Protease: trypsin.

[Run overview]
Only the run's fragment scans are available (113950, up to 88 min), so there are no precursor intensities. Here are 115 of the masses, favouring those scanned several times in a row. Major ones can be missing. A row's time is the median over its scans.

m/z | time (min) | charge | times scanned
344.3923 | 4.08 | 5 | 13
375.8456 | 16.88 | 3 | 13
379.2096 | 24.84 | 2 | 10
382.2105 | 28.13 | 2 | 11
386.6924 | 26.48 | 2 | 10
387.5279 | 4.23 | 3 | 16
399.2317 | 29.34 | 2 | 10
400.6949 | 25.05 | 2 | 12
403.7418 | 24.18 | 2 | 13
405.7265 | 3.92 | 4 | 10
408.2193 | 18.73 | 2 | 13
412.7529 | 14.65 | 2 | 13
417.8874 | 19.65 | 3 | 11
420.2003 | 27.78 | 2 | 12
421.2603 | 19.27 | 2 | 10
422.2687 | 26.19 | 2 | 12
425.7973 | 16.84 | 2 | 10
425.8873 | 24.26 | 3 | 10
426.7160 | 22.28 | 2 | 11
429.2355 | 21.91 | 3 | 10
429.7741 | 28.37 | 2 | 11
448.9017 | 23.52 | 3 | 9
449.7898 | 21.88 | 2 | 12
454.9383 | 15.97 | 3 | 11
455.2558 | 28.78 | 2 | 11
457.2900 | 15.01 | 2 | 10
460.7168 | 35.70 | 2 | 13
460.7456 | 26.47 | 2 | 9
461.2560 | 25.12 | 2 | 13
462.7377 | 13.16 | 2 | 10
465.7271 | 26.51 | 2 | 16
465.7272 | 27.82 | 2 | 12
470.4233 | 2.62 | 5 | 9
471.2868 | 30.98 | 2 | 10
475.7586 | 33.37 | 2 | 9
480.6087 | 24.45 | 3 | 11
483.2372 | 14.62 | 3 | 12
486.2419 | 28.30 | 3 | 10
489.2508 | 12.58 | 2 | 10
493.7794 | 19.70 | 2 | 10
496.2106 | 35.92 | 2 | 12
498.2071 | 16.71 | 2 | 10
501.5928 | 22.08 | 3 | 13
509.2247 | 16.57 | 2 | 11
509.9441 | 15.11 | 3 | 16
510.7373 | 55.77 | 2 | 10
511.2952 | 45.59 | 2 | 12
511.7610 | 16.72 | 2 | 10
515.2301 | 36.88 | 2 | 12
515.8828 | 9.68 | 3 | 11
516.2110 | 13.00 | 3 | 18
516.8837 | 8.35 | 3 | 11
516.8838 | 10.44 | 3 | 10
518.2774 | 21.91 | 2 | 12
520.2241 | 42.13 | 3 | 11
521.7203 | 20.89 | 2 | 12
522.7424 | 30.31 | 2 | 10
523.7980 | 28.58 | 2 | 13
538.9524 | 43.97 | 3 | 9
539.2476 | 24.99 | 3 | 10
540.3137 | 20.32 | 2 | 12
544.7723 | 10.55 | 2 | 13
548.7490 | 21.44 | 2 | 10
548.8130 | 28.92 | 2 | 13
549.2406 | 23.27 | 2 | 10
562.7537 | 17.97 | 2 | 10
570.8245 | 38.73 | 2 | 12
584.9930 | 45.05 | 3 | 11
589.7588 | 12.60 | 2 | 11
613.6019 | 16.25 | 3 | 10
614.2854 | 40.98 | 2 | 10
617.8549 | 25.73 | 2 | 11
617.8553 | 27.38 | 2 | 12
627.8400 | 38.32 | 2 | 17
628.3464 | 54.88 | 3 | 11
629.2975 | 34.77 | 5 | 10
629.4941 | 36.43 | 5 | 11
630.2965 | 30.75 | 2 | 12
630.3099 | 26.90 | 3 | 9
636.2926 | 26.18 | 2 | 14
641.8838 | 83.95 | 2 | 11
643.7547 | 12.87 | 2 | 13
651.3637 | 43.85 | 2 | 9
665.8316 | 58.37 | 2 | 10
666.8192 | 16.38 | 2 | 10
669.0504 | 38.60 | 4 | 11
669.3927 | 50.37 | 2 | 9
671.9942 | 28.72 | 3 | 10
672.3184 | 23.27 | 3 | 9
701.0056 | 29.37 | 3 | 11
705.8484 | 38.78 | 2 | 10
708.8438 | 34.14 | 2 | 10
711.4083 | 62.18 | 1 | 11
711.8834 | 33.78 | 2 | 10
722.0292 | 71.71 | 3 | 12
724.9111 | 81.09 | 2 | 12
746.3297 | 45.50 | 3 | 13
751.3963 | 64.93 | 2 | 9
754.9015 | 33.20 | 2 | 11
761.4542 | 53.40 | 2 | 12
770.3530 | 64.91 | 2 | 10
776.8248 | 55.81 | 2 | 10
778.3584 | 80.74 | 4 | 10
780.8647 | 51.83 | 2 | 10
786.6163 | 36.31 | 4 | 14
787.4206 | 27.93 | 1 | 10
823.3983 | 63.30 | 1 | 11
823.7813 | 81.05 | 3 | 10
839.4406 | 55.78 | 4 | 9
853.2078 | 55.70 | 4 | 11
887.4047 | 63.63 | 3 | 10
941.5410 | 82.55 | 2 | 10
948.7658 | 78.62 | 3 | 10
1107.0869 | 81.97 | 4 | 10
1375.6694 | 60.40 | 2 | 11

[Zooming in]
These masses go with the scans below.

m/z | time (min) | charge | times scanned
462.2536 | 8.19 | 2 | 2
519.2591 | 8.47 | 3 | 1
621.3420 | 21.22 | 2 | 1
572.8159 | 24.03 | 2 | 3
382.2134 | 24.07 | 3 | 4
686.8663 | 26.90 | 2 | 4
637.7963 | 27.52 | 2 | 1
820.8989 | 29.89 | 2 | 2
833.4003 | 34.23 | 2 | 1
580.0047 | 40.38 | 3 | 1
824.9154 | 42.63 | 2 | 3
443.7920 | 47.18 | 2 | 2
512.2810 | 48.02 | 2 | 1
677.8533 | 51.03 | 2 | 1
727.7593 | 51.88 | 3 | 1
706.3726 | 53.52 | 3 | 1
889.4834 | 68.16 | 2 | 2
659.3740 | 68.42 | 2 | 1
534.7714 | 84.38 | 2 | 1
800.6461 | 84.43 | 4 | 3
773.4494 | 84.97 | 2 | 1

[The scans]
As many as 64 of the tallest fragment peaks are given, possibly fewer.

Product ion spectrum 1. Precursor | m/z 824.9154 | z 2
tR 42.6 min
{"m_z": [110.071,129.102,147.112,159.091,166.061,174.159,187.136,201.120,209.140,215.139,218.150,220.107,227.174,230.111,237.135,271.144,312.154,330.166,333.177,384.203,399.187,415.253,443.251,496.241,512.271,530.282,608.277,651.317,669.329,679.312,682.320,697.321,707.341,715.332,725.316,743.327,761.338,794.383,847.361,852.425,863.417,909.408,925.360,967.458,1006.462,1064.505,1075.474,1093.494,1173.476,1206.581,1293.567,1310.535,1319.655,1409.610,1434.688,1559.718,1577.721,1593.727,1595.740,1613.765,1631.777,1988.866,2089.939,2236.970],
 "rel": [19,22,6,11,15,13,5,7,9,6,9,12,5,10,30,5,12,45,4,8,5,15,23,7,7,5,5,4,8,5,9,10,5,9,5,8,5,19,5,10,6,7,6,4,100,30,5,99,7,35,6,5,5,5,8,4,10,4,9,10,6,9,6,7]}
ID: ITDLLSPDSVNSMTR (prob. 99%)
Fragment matches: b2 215.139, internal-LL 227.174, b3-H2O 312.154, b3 330.166, internal-PDSV 399.187, a4 415.253, b4 443.251, y5 608.277, y7 794.383, y8 909.408, y9 1006.462, y10-H2O 1075.474, y10 1093.494, y11 1206.581, y12 1319.655, y13 1434.688

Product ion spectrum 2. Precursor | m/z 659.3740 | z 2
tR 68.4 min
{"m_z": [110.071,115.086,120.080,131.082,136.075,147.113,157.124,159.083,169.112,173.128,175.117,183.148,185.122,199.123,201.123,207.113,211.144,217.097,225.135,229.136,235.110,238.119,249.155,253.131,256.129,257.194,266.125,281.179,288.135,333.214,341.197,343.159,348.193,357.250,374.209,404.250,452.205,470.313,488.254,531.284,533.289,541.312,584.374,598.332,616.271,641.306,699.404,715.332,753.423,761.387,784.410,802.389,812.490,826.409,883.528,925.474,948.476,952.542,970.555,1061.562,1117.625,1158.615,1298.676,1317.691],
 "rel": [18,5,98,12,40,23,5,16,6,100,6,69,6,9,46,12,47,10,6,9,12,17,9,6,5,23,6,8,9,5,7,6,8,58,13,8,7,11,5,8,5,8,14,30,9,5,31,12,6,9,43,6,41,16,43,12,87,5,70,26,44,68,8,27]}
ID: SLFSALDNLPIK (prob. 99%)
Fragment matches: imm F 120.080, y1 147.113, a2 173.128, internal-LP-CO 183.148, b2 201.123, internal-LP 211.144, y6-H2O++ 341.197, internal-LDN 343.159, b3 348.193, y3 357.250, b5-H2O 488.254, y5 584.374, y6 699.404, y7 812.490, y8 883.528, y9-H2O 952.542, y9 970.555, y10 1117.625

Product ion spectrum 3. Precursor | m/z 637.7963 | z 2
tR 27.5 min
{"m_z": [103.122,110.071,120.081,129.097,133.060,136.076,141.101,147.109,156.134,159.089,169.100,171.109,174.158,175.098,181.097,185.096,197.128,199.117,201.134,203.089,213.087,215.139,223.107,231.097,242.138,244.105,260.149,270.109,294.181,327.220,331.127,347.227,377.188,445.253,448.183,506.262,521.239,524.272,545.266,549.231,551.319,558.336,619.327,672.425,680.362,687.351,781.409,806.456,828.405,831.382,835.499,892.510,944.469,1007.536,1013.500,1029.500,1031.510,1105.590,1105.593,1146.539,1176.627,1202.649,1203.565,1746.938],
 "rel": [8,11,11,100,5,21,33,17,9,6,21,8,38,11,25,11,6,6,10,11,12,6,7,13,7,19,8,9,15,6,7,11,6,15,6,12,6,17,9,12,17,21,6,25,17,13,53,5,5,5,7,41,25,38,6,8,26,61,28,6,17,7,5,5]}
ID: AGDSYTEGFSLK (prob. 99%)
Fragment matches: imm F 120.081, imm Y 136.076, b4 331.127, y3 347.227, y5 551.319, y6 680.362, y7 781.409, y8 944.469, y9-H2O 1013.500, y9 1031.510, y10 1146.539, y11 1203.565

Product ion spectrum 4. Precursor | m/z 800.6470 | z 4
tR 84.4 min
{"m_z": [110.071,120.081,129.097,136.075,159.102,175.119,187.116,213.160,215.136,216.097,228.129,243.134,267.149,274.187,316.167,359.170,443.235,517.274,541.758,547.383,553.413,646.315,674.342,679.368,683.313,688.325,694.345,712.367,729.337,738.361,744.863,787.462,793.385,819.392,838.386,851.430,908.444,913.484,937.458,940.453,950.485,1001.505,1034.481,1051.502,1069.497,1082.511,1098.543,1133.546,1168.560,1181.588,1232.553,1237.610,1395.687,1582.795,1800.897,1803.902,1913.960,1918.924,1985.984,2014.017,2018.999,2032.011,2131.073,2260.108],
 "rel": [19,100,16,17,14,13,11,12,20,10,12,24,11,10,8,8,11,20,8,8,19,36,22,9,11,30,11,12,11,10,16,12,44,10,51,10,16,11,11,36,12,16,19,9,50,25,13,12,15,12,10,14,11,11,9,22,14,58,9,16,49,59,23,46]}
ID: DKVGPNTPSDAVSQSIAHNLVEFFENEVR (prob. 99%)
Fragment matches: imm H 110.071, imm F 120.081, y1 175.119, internal-LV 213.160, internal-NT 216.097, y2 274.187, y4 517.274, b11++ 541.758, y5 646.315, b7-H2O 694.345, b7 712.367, y6 793.385, y7 940.453, y8 1069.497, b11 1082.511, y9 1168.560, b12 1181.588, y11 1395.687, y15 1803.902, y16-H2O 1913.960, b19 1918.924, b20-H2O 2014.017, y17 2018.999, b20 2032.011, b21 2131.073, b22 2260.108

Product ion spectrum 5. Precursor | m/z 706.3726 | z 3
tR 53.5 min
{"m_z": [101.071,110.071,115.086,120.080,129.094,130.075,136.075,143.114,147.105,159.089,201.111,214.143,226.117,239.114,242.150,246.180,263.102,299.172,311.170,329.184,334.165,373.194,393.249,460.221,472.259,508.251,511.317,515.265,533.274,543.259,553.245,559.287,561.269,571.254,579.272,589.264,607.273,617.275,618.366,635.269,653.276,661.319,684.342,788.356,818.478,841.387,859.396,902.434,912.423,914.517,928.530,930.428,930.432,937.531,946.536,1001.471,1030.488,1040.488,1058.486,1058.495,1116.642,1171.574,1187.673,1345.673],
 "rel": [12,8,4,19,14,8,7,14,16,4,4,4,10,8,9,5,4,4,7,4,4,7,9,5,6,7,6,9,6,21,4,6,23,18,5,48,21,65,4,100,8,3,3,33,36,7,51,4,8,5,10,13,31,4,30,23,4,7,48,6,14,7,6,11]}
ID: THSSIFDAAAGIQLSPQFVK (prob. 99%)
Fragment matches: imm Q 101.071, imm H 110.071, imm F 120.080, internal-PQ 226.117, b2 239.114, internal-IQ 242.150, y2 246.180, internal-FD 263.102, internal-GIQ 299.172, internal-QLS-H2O 311.170, internal-QLS 329.184, y3 393.249, internal-SPQF 460.221, internal-PQFV 472.259, b5-H2O 508.251, y5 618.366, b7 788.356, y7 818.478, b8-H2O 841.387, b8 859.396, a9 902.434, b9-H2O 912.423, y8-H2O 928.530, b9 930.432, y8 946.536, b10 1001.471, b11-H2O 1040.488, b11 1058.486, y10 1116.642, b12 1171.574, y11 1187.673

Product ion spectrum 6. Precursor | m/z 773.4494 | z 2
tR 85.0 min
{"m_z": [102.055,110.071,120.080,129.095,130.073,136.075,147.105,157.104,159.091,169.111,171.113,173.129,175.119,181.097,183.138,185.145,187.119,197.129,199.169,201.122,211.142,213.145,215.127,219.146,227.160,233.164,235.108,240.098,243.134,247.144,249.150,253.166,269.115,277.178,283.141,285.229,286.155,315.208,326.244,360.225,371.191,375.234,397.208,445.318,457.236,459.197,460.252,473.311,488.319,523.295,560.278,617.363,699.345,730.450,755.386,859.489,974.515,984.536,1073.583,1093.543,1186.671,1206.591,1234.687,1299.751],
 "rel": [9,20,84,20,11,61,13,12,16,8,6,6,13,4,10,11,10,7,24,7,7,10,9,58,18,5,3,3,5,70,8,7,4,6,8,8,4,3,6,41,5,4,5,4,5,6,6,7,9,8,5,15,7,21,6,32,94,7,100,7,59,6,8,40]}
ID: FVLLVDEIEILSR (prob. 99%)
Fragment matches: imm E 102.055, imm F 120.080, internal-LS-CO 173.129, y1 175.119, internal-LS 201.122, a2 219.146, internal-EI 243.134, b2 247.144, internal-VLL 326.244, b3 360.225, y3 375.234, a4 445.318, b4 473.311, y4 488.319, y5 617.363, y6 730.450, y7 859.489, y8 974.515, y9 1073.583, y10 1186.671, y11 1299.751

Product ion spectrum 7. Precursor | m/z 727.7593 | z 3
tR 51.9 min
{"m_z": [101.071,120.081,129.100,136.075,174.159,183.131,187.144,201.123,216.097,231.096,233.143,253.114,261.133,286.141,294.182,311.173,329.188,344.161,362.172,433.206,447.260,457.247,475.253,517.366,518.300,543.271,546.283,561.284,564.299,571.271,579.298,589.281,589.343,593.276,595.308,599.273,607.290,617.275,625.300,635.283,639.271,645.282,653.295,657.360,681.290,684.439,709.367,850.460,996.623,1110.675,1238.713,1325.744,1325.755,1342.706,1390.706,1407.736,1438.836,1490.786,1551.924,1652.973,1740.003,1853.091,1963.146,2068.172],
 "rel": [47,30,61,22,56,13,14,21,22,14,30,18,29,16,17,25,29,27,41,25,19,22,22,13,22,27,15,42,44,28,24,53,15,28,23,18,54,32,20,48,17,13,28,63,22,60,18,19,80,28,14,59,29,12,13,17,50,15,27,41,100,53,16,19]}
ID: LSQLSTLLSQNPSKPLSLVR (prob. 99%)
Fragment matches: imm Q 101.071, b2 201.123, b3-H2O 311.173, y6 684.439, y9 996.623, y10 1110.675, y11 1238.713, y12 1325.755, y13 1438.836, y14 1551.924, y15 1652.973, y16 1740.003, y17 1853.091, y18-H2O 1963.146, y19 2068.172

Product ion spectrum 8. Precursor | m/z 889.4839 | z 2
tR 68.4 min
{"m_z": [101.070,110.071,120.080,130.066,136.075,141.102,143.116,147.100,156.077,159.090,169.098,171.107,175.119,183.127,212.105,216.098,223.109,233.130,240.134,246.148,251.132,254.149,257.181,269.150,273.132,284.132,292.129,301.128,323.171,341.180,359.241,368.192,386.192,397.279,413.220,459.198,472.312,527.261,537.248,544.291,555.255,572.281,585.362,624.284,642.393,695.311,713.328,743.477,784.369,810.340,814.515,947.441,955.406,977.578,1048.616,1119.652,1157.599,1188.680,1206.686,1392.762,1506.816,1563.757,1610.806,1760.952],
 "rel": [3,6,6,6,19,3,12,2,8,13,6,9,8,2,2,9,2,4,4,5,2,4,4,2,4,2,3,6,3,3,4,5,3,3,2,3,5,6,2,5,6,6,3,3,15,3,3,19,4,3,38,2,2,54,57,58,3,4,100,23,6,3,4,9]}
ID: GLTNWSAAYATGLLLAR (prob. 85%) / GLTNWSAAYATGLLIAR (prob. 15%)
Leucine and isoleucine cannot be told apart here.
Fragment matches for the leading candidate: imm Y 136.075, a2 143.116, imm W 159.090, y1 175.119, internal-TN 216.098, b3-H2O 254.149, internal-NW-CO 273.132, internal-NW 301.128, y3 359.241, b4-H2O 368.192, internal-GLLL 397.279, internal-NWSA 459.198, a5 544.291, b5-NH3 555.255, b5 572.281, b7-NH3 713.328, y7 743.477, b8-NH3 784.369, y8 814.515, y9 977.578, y10 1048.616, y11 1119.652, y12-H2O 1188.680, y12 1206.686, y13 1392.762, y14 1506.816

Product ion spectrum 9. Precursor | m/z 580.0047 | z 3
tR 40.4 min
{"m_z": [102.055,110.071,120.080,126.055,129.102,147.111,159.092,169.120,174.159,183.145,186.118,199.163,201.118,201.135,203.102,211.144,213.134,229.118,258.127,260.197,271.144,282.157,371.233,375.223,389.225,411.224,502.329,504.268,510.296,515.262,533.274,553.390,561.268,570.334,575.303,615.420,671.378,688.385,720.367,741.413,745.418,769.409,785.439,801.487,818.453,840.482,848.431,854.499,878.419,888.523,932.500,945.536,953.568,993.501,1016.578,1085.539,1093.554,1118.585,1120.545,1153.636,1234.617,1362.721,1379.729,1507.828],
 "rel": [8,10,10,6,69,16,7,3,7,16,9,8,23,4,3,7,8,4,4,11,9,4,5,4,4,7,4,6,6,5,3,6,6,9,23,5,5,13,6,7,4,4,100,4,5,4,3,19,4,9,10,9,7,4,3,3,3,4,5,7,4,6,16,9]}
ID: IKELLAEGVPIAEVEK (prob. 99%)
Fragment matches: imm E 102.055, y1-H2O 129.102, y1 147.111, b3++ 186.118, b3 371.233, y3 375.223, internal-PIAE 411.224, y4 504.268, internal-PIAEV 510.296, y5 575.303, y6 688.385, y7 785.439, b8 854.499, b9 953.568
Looks chimeric with: ILNFTPGQLR, 2+, precursor 579.84. Ions: y5 570.334, y6 671.378, y7 818.453, y8 932.500

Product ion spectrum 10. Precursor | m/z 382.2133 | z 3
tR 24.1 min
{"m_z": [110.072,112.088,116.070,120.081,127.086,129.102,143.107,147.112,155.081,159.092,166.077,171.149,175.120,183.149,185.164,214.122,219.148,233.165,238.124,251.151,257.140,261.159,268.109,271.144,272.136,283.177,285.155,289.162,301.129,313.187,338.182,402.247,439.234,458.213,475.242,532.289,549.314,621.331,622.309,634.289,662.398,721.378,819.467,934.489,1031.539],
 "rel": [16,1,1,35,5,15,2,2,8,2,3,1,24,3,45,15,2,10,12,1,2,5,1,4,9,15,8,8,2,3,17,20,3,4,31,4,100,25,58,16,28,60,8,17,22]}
ID: LPGGVVFHYR (prob. 99%)
Fragment matches: imm H 110.072, imm R-NH3 112.088, imm F 120.081, internal-PG-CO 127.086, internal-PG 155.081, y1 175.120, a2 183.149, y3++ 238.124, internal-HY 301.129, internal-GGVV 313.187, y2 338.182, y7++ 439.234, y3-NH3 458.213, y3 475.242, y4 622.309, y5 721.378, y8 934.489, y9 1031.539

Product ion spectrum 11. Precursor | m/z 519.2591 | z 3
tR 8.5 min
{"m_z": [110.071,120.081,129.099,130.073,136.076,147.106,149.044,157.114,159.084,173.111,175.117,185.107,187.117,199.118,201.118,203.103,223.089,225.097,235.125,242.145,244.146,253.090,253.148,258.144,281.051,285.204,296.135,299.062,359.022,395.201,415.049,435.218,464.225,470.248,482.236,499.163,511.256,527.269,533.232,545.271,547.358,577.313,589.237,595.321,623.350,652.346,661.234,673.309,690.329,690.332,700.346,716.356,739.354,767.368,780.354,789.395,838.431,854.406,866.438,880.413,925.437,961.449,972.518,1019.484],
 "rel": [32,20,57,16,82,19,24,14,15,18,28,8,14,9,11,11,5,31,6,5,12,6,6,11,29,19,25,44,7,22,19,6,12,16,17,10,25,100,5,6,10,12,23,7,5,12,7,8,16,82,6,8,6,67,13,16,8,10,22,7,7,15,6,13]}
ID: SHAVSIGDVYGGTHR (prob. 99%)
Fragment matches: imm H 110.071, imm Y 136.076, y1 175.117, b2 225.097, internal-AVS 258.144, b3 296.135, b4 395.201, b5-H2O 464.225, y4 470.248, b5 482.236, y5 527.269, b6-H2O 577.313, b6 595.321, b7 652.346, y6-NH3 673.309, y6 690.332, b8 767.368, y7 789.395, b9 866.438, y9 961.449

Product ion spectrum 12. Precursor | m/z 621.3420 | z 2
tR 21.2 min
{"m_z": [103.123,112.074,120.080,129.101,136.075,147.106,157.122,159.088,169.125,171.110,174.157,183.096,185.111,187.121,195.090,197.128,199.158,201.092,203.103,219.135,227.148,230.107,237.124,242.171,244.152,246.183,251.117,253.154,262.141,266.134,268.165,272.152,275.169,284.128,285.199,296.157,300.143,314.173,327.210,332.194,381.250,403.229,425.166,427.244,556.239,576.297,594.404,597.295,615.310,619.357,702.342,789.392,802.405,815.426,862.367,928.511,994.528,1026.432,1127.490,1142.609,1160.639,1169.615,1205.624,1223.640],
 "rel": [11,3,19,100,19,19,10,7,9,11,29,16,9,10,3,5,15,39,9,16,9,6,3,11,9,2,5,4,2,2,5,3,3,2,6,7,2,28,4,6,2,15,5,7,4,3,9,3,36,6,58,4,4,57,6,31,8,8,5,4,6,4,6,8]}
ID: EAIIISPDAGGAK (prob. 99%)
Fragment matches: y1-H2O 129.101, y6-NH3++ 251.117, y3 275.169, b3-H2O 296.157, b3 314.173, y4 332.194, y5 403.229, y7-H2O 597.295, y7 615.310, y8 702.342, y9 815.426, y10 928.511

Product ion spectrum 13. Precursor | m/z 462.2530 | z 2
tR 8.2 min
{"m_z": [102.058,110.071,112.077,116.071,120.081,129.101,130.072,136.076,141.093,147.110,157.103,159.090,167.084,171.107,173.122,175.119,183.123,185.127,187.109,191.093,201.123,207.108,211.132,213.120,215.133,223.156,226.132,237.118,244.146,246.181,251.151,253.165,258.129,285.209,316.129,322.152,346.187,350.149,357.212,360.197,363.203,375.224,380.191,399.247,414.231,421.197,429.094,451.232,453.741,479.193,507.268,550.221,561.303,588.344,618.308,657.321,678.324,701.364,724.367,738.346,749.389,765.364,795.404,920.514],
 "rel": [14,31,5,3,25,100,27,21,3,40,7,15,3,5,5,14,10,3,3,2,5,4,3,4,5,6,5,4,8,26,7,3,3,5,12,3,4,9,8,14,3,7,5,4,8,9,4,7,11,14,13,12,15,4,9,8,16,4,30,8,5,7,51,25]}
ID: KAYWEVK (prob. 99%)
Fragment matches: y1-H2O 129.101, imm Y 136.076, imm W 159.090, y2 246.181, y3-H2O 357.212, b3 363.203, y3 375.224, b6-H2O++ 380.191, precursor-NH3++ 453.741, internal-YWE 479.193, y4 561.303, b5 678.324, y5 724.367, y6 795.404

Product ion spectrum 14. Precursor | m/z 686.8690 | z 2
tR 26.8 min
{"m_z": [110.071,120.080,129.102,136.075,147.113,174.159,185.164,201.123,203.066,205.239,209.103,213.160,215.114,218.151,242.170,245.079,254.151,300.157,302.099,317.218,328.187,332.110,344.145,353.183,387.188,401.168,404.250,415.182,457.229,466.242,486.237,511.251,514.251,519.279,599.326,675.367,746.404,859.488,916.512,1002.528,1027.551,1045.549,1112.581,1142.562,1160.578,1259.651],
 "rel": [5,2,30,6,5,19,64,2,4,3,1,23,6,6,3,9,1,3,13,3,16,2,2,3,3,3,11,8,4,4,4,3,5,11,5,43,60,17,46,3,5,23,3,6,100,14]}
ID: IVDEGLAGVDSVAK (prob. 99%)
Fragment matches: y1-H2O 129.102, y1 147.113, a2 185.164, y2-NH3 201.123, internal-DS 203.066, b2 213.160, y2 218.151, internal-DE 245.079, internal-EGL 300.157, internal-DEG 302.099, y3 317.218, b3 328.187, internal-VDE 344.145, internal-VDEG 401.168, y4 404.250, internal-DEGL 415.182, b4 457.229, b5 514.251, y5 519.279, y7 675.367, y8 746.404, y9 859.488, y10 916.512, y11-H2O 1027.551, y11 1045.549, y12-H2O 1142.562, y12 1160.578, y13 1259.651

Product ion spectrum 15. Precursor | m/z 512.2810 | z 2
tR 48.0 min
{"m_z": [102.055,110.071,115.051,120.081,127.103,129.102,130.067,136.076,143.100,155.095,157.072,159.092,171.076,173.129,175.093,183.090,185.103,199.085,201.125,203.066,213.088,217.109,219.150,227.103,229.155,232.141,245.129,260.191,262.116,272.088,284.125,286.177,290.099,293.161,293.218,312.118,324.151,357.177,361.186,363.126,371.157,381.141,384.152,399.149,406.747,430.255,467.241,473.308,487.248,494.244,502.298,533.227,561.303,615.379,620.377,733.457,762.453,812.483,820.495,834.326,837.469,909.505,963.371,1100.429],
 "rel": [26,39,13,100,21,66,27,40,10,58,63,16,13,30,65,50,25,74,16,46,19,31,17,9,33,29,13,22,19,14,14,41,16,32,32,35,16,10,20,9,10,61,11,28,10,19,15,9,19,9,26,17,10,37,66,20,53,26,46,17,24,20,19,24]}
ID: SDSLFNVLK as its M+1 isotope (prob. 80%)
Fragment matches: imm F 120.081, y1-H2O 129.102, b2 203.066, b3-H2O 272.088, b3 290.099, y4 473.308, y5 620.377, y6 733.457, y7 820.495

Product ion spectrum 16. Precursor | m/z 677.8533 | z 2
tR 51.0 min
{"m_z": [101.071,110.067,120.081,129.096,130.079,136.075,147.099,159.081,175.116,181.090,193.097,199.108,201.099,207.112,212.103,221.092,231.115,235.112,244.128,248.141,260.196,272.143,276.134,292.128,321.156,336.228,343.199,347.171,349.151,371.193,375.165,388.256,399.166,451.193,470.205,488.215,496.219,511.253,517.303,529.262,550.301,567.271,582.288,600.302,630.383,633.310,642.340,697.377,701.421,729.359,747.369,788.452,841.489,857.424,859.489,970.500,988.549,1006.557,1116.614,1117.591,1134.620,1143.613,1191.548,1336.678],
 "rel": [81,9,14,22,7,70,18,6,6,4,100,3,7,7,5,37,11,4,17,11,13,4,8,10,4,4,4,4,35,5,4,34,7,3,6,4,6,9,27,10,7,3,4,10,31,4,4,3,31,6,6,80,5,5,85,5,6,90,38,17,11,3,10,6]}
ID: GYQFASALEGALK (prob. 99%)
Fragment matches: imm Q 101.071, imm F 120.081, imm Y 136.075, a2 193.097, b2 221.092, internal-QF-CO 248.141, y2 260.196, internal-QF 276.134, internal-YQ 292.128, a3 321.156, internal-ASAL 343.199, internal-QFA 347.171, b3 349.151, internal-ALEG 371.193, y4 388.256, b4 496.219, y5 517.303, y6 630.383, y7 701.421, y8 788.452, y9 859.489, y10-H2O 988.549, y10 1006.557, y11-H2O 1116.614, y11-NH3 1117.591, y11 1134.620

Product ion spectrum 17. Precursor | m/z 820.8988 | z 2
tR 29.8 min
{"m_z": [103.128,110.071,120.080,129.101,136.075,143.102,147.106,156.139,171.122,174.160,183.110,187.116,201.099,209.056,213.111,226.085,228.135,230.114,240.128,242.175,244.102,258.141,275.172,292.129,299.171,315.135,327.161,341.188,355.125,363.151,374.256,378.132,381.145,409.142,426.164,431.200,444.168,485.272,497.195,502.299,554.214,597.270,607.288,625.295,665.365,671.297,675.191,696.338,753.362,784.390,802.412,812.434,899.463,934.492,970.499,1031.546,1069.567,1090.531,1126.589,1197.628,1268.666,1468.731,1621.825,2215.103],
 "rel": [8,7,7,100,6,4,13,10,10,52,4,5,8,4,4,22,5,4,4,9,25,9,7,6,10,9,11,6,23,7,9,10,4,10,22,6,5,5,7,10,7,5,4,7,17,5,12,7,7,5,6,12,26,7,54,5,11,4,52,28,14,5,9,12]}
ID: ENEAAGVASFYQVQK (prob. 99%)
Fragment matches: imm F 120.080, y1-H2O 129.101, imm Y 136.075, b2-H2O 226.085, internal-QV 228.135, y2-NH3 258.141, y2 275.172, internal-YQ 292.129, internal-AAGV 299.171, b3-H2O 355.125, b4-H2O 426.164, b4 444.168, y4-NH3 485.272, b5-H2O 497.195, y4 502.299, y5 665.365, b7 671.297, y6 812.434, y7 899.463, y8 970.499, y9 1069.567, y10 1126.589, y11 1197.628, y12 1268.666

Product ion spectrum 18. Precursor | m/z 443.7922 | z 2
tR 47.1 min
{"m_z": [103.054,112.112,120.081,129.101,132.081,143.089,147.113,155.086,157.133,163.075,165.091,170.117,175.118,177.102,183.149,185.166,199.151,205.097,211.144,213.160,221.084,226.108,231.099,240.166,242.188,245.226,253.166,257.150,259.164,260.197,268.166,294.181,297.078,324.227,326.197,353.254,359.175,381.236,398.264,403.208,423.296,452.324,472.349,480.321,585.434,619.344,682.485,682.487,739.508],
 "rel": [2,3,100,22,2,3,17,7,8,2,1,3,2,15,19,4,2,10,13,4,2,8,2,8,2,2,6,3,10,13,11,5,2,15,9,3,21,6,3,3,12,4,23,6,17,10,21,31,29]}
ID: FGPILVLK (prob. 50%) / FGPIIVLK (prob. 50%)
Leucine and isoleucine cannot be told apart here.
Fragment matches for the leading candidate: imm F 120.081, y1-H2O 129.101, y1 147.113, a2 177.102, internal-PI-CO 183.149, internal-LV-CO 185.166, b2 205.097, internal-PI 211.144, internal-LV 213.160, y2-H2O 242.188, y2 260.197, internal-GPI 268.166, internal-PIL 324.227, internal-PILV 423.296, y4 472.349, y5 585.434, y6 682.487, y7 739.508

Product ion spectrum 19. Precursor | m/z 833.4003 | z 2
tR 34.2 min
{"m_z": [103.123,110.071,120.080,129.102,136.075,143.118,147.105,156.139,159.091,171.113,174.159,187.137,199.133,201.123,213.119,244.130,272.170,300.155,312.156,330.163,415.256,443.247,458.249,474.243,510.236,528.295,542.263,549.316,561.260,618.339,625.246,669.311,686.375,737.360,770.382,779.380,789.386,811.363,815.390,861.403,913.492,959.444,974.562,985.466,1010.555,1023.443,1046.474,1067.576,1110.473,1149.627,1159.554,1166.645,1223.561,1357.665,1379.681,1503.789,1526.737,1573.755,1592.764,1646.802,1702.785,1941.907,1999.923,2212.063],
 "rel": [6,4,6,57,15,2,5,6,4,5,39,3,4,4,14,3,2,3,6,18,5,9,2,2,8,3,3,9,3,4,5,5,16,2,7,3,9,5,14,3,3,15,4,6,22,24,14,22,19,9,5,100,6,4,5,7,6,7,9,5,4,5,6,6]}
Compared with scan 1, this peptide measures about 16.97 Da heavier. The peaks in common include that scan's b3 and b4. Shifted by that mass: scan 1's y7 to 811.363, y9 to 1023.443, y10 to 1110.473, y11 to 1223.561.
ID: ITDLLSPDSVN[Deamidated]SM[Oxidation]TR (prob. 80%)
Fragment matches: b3-H2O 312.156, b3 330.163, a4 415.256, b4 443.247, y4 510.236, y5-CH4SO 561.260, y7 811.363, y9-CH4SO 959.444, y9 1023.443, y10-CH4SO 1046.474, y10 1110.473, y11-CH4SO 1159.554, y11 1223.561

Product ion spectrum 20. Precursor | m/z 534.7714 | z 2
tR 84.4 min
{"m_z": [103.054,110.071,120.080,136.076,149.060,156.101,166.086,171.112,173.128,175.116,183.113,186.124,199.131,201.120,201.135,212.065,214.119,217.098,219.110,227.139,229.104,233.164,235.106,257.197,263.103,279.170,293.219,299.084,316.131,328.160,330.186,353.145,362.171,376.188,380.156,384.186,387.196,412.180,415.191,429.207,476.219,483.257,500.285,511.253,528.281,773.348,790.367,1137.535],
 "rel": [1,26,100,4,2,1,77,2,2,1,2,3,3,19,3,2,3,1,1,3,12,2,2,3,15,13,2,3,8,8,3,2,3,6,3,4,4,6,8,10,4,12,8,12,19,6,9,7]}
ID: LSNNVFDLF (prob. 99%)
Fragment matches: imm F 120.080, y1 166.086, a2 173.128, b2-H2O 183.113, internal-NV-CO 186.124, b2 201.120, internal-NV 214.119, internal-FD-CO 235.106, internal-FD 263.103, y2 279.170, internal-NNV 328.160, internal-VFD 362.171, y3-H2O 376.188, b4-NH3 412.180, internal-SNNV 415.191, b4 429.207, a5 500.285, b5-NH3 511.253, b5 528.281, b7-NH3 773.348, b7 790.367

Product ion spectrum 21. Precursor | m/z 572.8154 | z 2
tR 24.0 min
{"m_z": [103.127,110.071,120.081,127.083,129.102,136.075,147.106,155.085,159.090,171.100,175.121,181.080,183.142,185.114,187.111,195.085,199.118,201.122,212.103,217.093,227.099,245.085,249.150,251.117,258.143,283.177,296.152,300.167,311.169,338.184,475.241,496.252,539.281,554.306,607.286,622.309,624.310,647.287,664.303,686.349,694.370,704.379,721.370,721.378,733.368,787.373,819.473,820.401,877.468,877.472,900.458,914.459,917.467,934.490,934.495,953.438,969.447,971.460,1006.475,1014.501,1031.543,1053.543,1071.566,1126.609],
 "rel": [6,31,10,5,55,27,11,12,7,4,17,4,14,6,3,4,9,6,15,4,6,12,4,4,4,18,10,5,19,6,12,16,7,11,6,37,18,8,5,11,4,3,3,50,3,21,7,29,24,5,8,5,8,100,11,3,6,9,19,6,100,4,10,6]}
Same neutral mass as scan 10, in a different charge state and at about the same time. The peaks in common include that scan's y1, y2, y3, y4, y5, y8 and y9.
ID: LPGGVVFHYR (prob. 99%)
Fragment matches: imm H 110.071, imm F 120.081, imm Y 136.075, y1 175.121, internal-PGG 212.103, internal-PGGV 311.169, y2 338.184, y3 475.241, y4 622.309, y5 721.378, y7 877.468, y8-NH3 917.467, y8 934.490, y9 1031.543

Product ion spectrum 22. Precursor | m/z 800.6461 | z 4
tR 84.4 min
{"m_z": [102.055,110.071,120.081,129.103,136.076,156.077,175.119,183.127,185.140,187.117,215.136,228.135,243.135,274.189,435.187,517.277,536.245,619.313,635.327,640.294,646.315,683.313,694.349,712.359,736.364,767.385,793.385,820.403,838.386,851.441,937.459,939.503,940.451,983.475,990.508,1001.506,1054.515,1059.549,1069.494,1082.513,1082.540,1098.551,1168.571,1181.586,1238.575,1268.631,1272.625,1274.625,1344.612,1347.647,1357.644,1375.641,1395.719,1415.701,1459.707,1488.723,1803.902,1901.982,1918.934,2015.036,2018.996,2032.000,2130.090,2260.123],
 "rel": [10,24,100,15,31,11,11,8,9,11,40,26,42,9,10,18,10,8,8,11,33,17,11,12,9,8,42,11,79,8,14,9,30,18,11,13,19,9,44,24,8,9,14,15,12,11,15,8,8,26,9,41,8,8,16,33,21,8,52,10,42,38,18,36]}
The same precursor as scan 4 and at about the same time. Shared peaks include that scan's y4, y5, y6, y7, y8, y9, y15 and y17.
ID: DKVGPNTPSDAVSQSIAHNLVEFFENEVR (prob. 99%)
Fragment matches: imm E 102.055, imm H 110.071, imm F 120.081, y1 175.119, internal-NL 228.135, y2 274.189, y4 517.277, y5 646.315, b7-H2O 694.349, b7 712.359, y6 793.385, y7 940.451, y17-NH3++ 1001.506, a11 1054.515, y18++ 1059.549, y8 1069.494, b11 1082.513, y9 1168.571, b12 1181.586, b13 1268.631, y15 1803.902, b19 1918.934, y17 2018.996, b20 2032.000, b22 2260.123

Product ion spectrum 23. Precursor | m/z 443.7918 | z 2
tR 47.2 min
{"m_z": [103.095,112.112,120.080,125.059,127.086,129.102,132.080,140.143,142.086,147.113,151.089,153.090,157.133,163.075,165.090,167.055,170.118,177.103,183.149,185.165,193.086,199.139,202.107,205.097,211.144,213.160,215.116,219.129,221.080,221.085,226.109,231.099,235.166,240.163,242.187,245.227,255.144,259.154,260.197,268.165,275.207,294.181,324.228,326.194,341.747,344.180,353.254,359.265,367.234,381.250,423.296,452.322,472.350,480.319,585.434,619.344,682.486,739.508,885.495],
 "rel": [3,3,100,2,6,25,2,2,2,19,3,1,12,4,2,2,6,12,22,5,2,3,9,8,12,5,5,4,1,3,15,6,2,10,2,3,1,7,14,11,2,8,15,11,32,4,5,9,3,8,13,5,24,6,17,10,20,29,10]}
ID: FGPILVLK (prob. 50%) / FGPIIVLK (prob. 50%)
Leucine and isoleucine cannot be told apart here.
Fragment matches for the leading candidate: imm F 120.080, y1-H2O 129.102, y1 147.113, a2 177.103, internal-PI-CO 183.149, internal-LV-CO 185.165, b2 205.097, internal-PI 211.144, internal-LV 213.160, y2-H2O 242.187, y2 260.197, internal-GPI 268.165, internal-PIL 324.228, y6++ 341.747, y3 359.265, internal-GPIL 381.250, internal-PILV 423.296, y4 472.350, y5 585.434, y6 682.486, y7 739.508

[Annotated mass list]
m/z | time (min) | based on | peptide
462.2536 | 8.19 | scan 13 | KAYWEVK
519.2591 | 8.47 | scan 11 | SHAVSIGDVYGGTHR
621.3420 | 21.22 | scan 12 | EAIIISPDAGGAK
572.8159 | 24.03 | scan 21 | LPGGVVFHYR
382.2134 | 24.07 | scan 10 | LPGGVVFHYR
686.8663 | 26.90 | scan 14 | IVDEGLAGVDSVAK
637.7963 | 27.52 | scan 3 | AGDSYTEGFSLK
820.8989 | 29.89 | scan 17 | ENEAAGVASFYQVQK
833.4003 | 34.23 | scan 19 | ITDLLSPDSVN[Deamidated]SM[Oxidation]TR (uncertain)
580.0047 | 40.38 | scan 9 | IKELLAEGVPIAEVEK
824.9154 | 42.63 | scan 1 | ITDLLSPDSVNSMTR
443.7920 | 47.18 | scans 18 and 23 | FGPILVLK (I or L uncertain)
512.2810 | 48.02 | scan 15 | SDSLFNVLK as its M+1 isotope (uncertain)
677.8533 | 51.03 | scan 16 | GYQFASALEGALK
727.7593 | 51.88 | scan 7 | LSQLSTLLSQNPSKPLSLVR
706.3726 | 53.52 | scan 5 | THSSIFDAAAGIQLSPQFVK
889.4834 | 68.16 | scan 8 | GLTNWSAAYATGLLLAR
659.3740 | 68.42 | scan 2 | SLFSALDNLPIK
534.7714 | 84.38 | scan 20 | LSNNVFDLF
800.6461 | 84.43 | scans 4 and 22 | DKVGPNTPSDAVSQSIAHNLVEFFENEVR
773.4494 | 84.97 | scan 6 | FVLLVDEIEILSR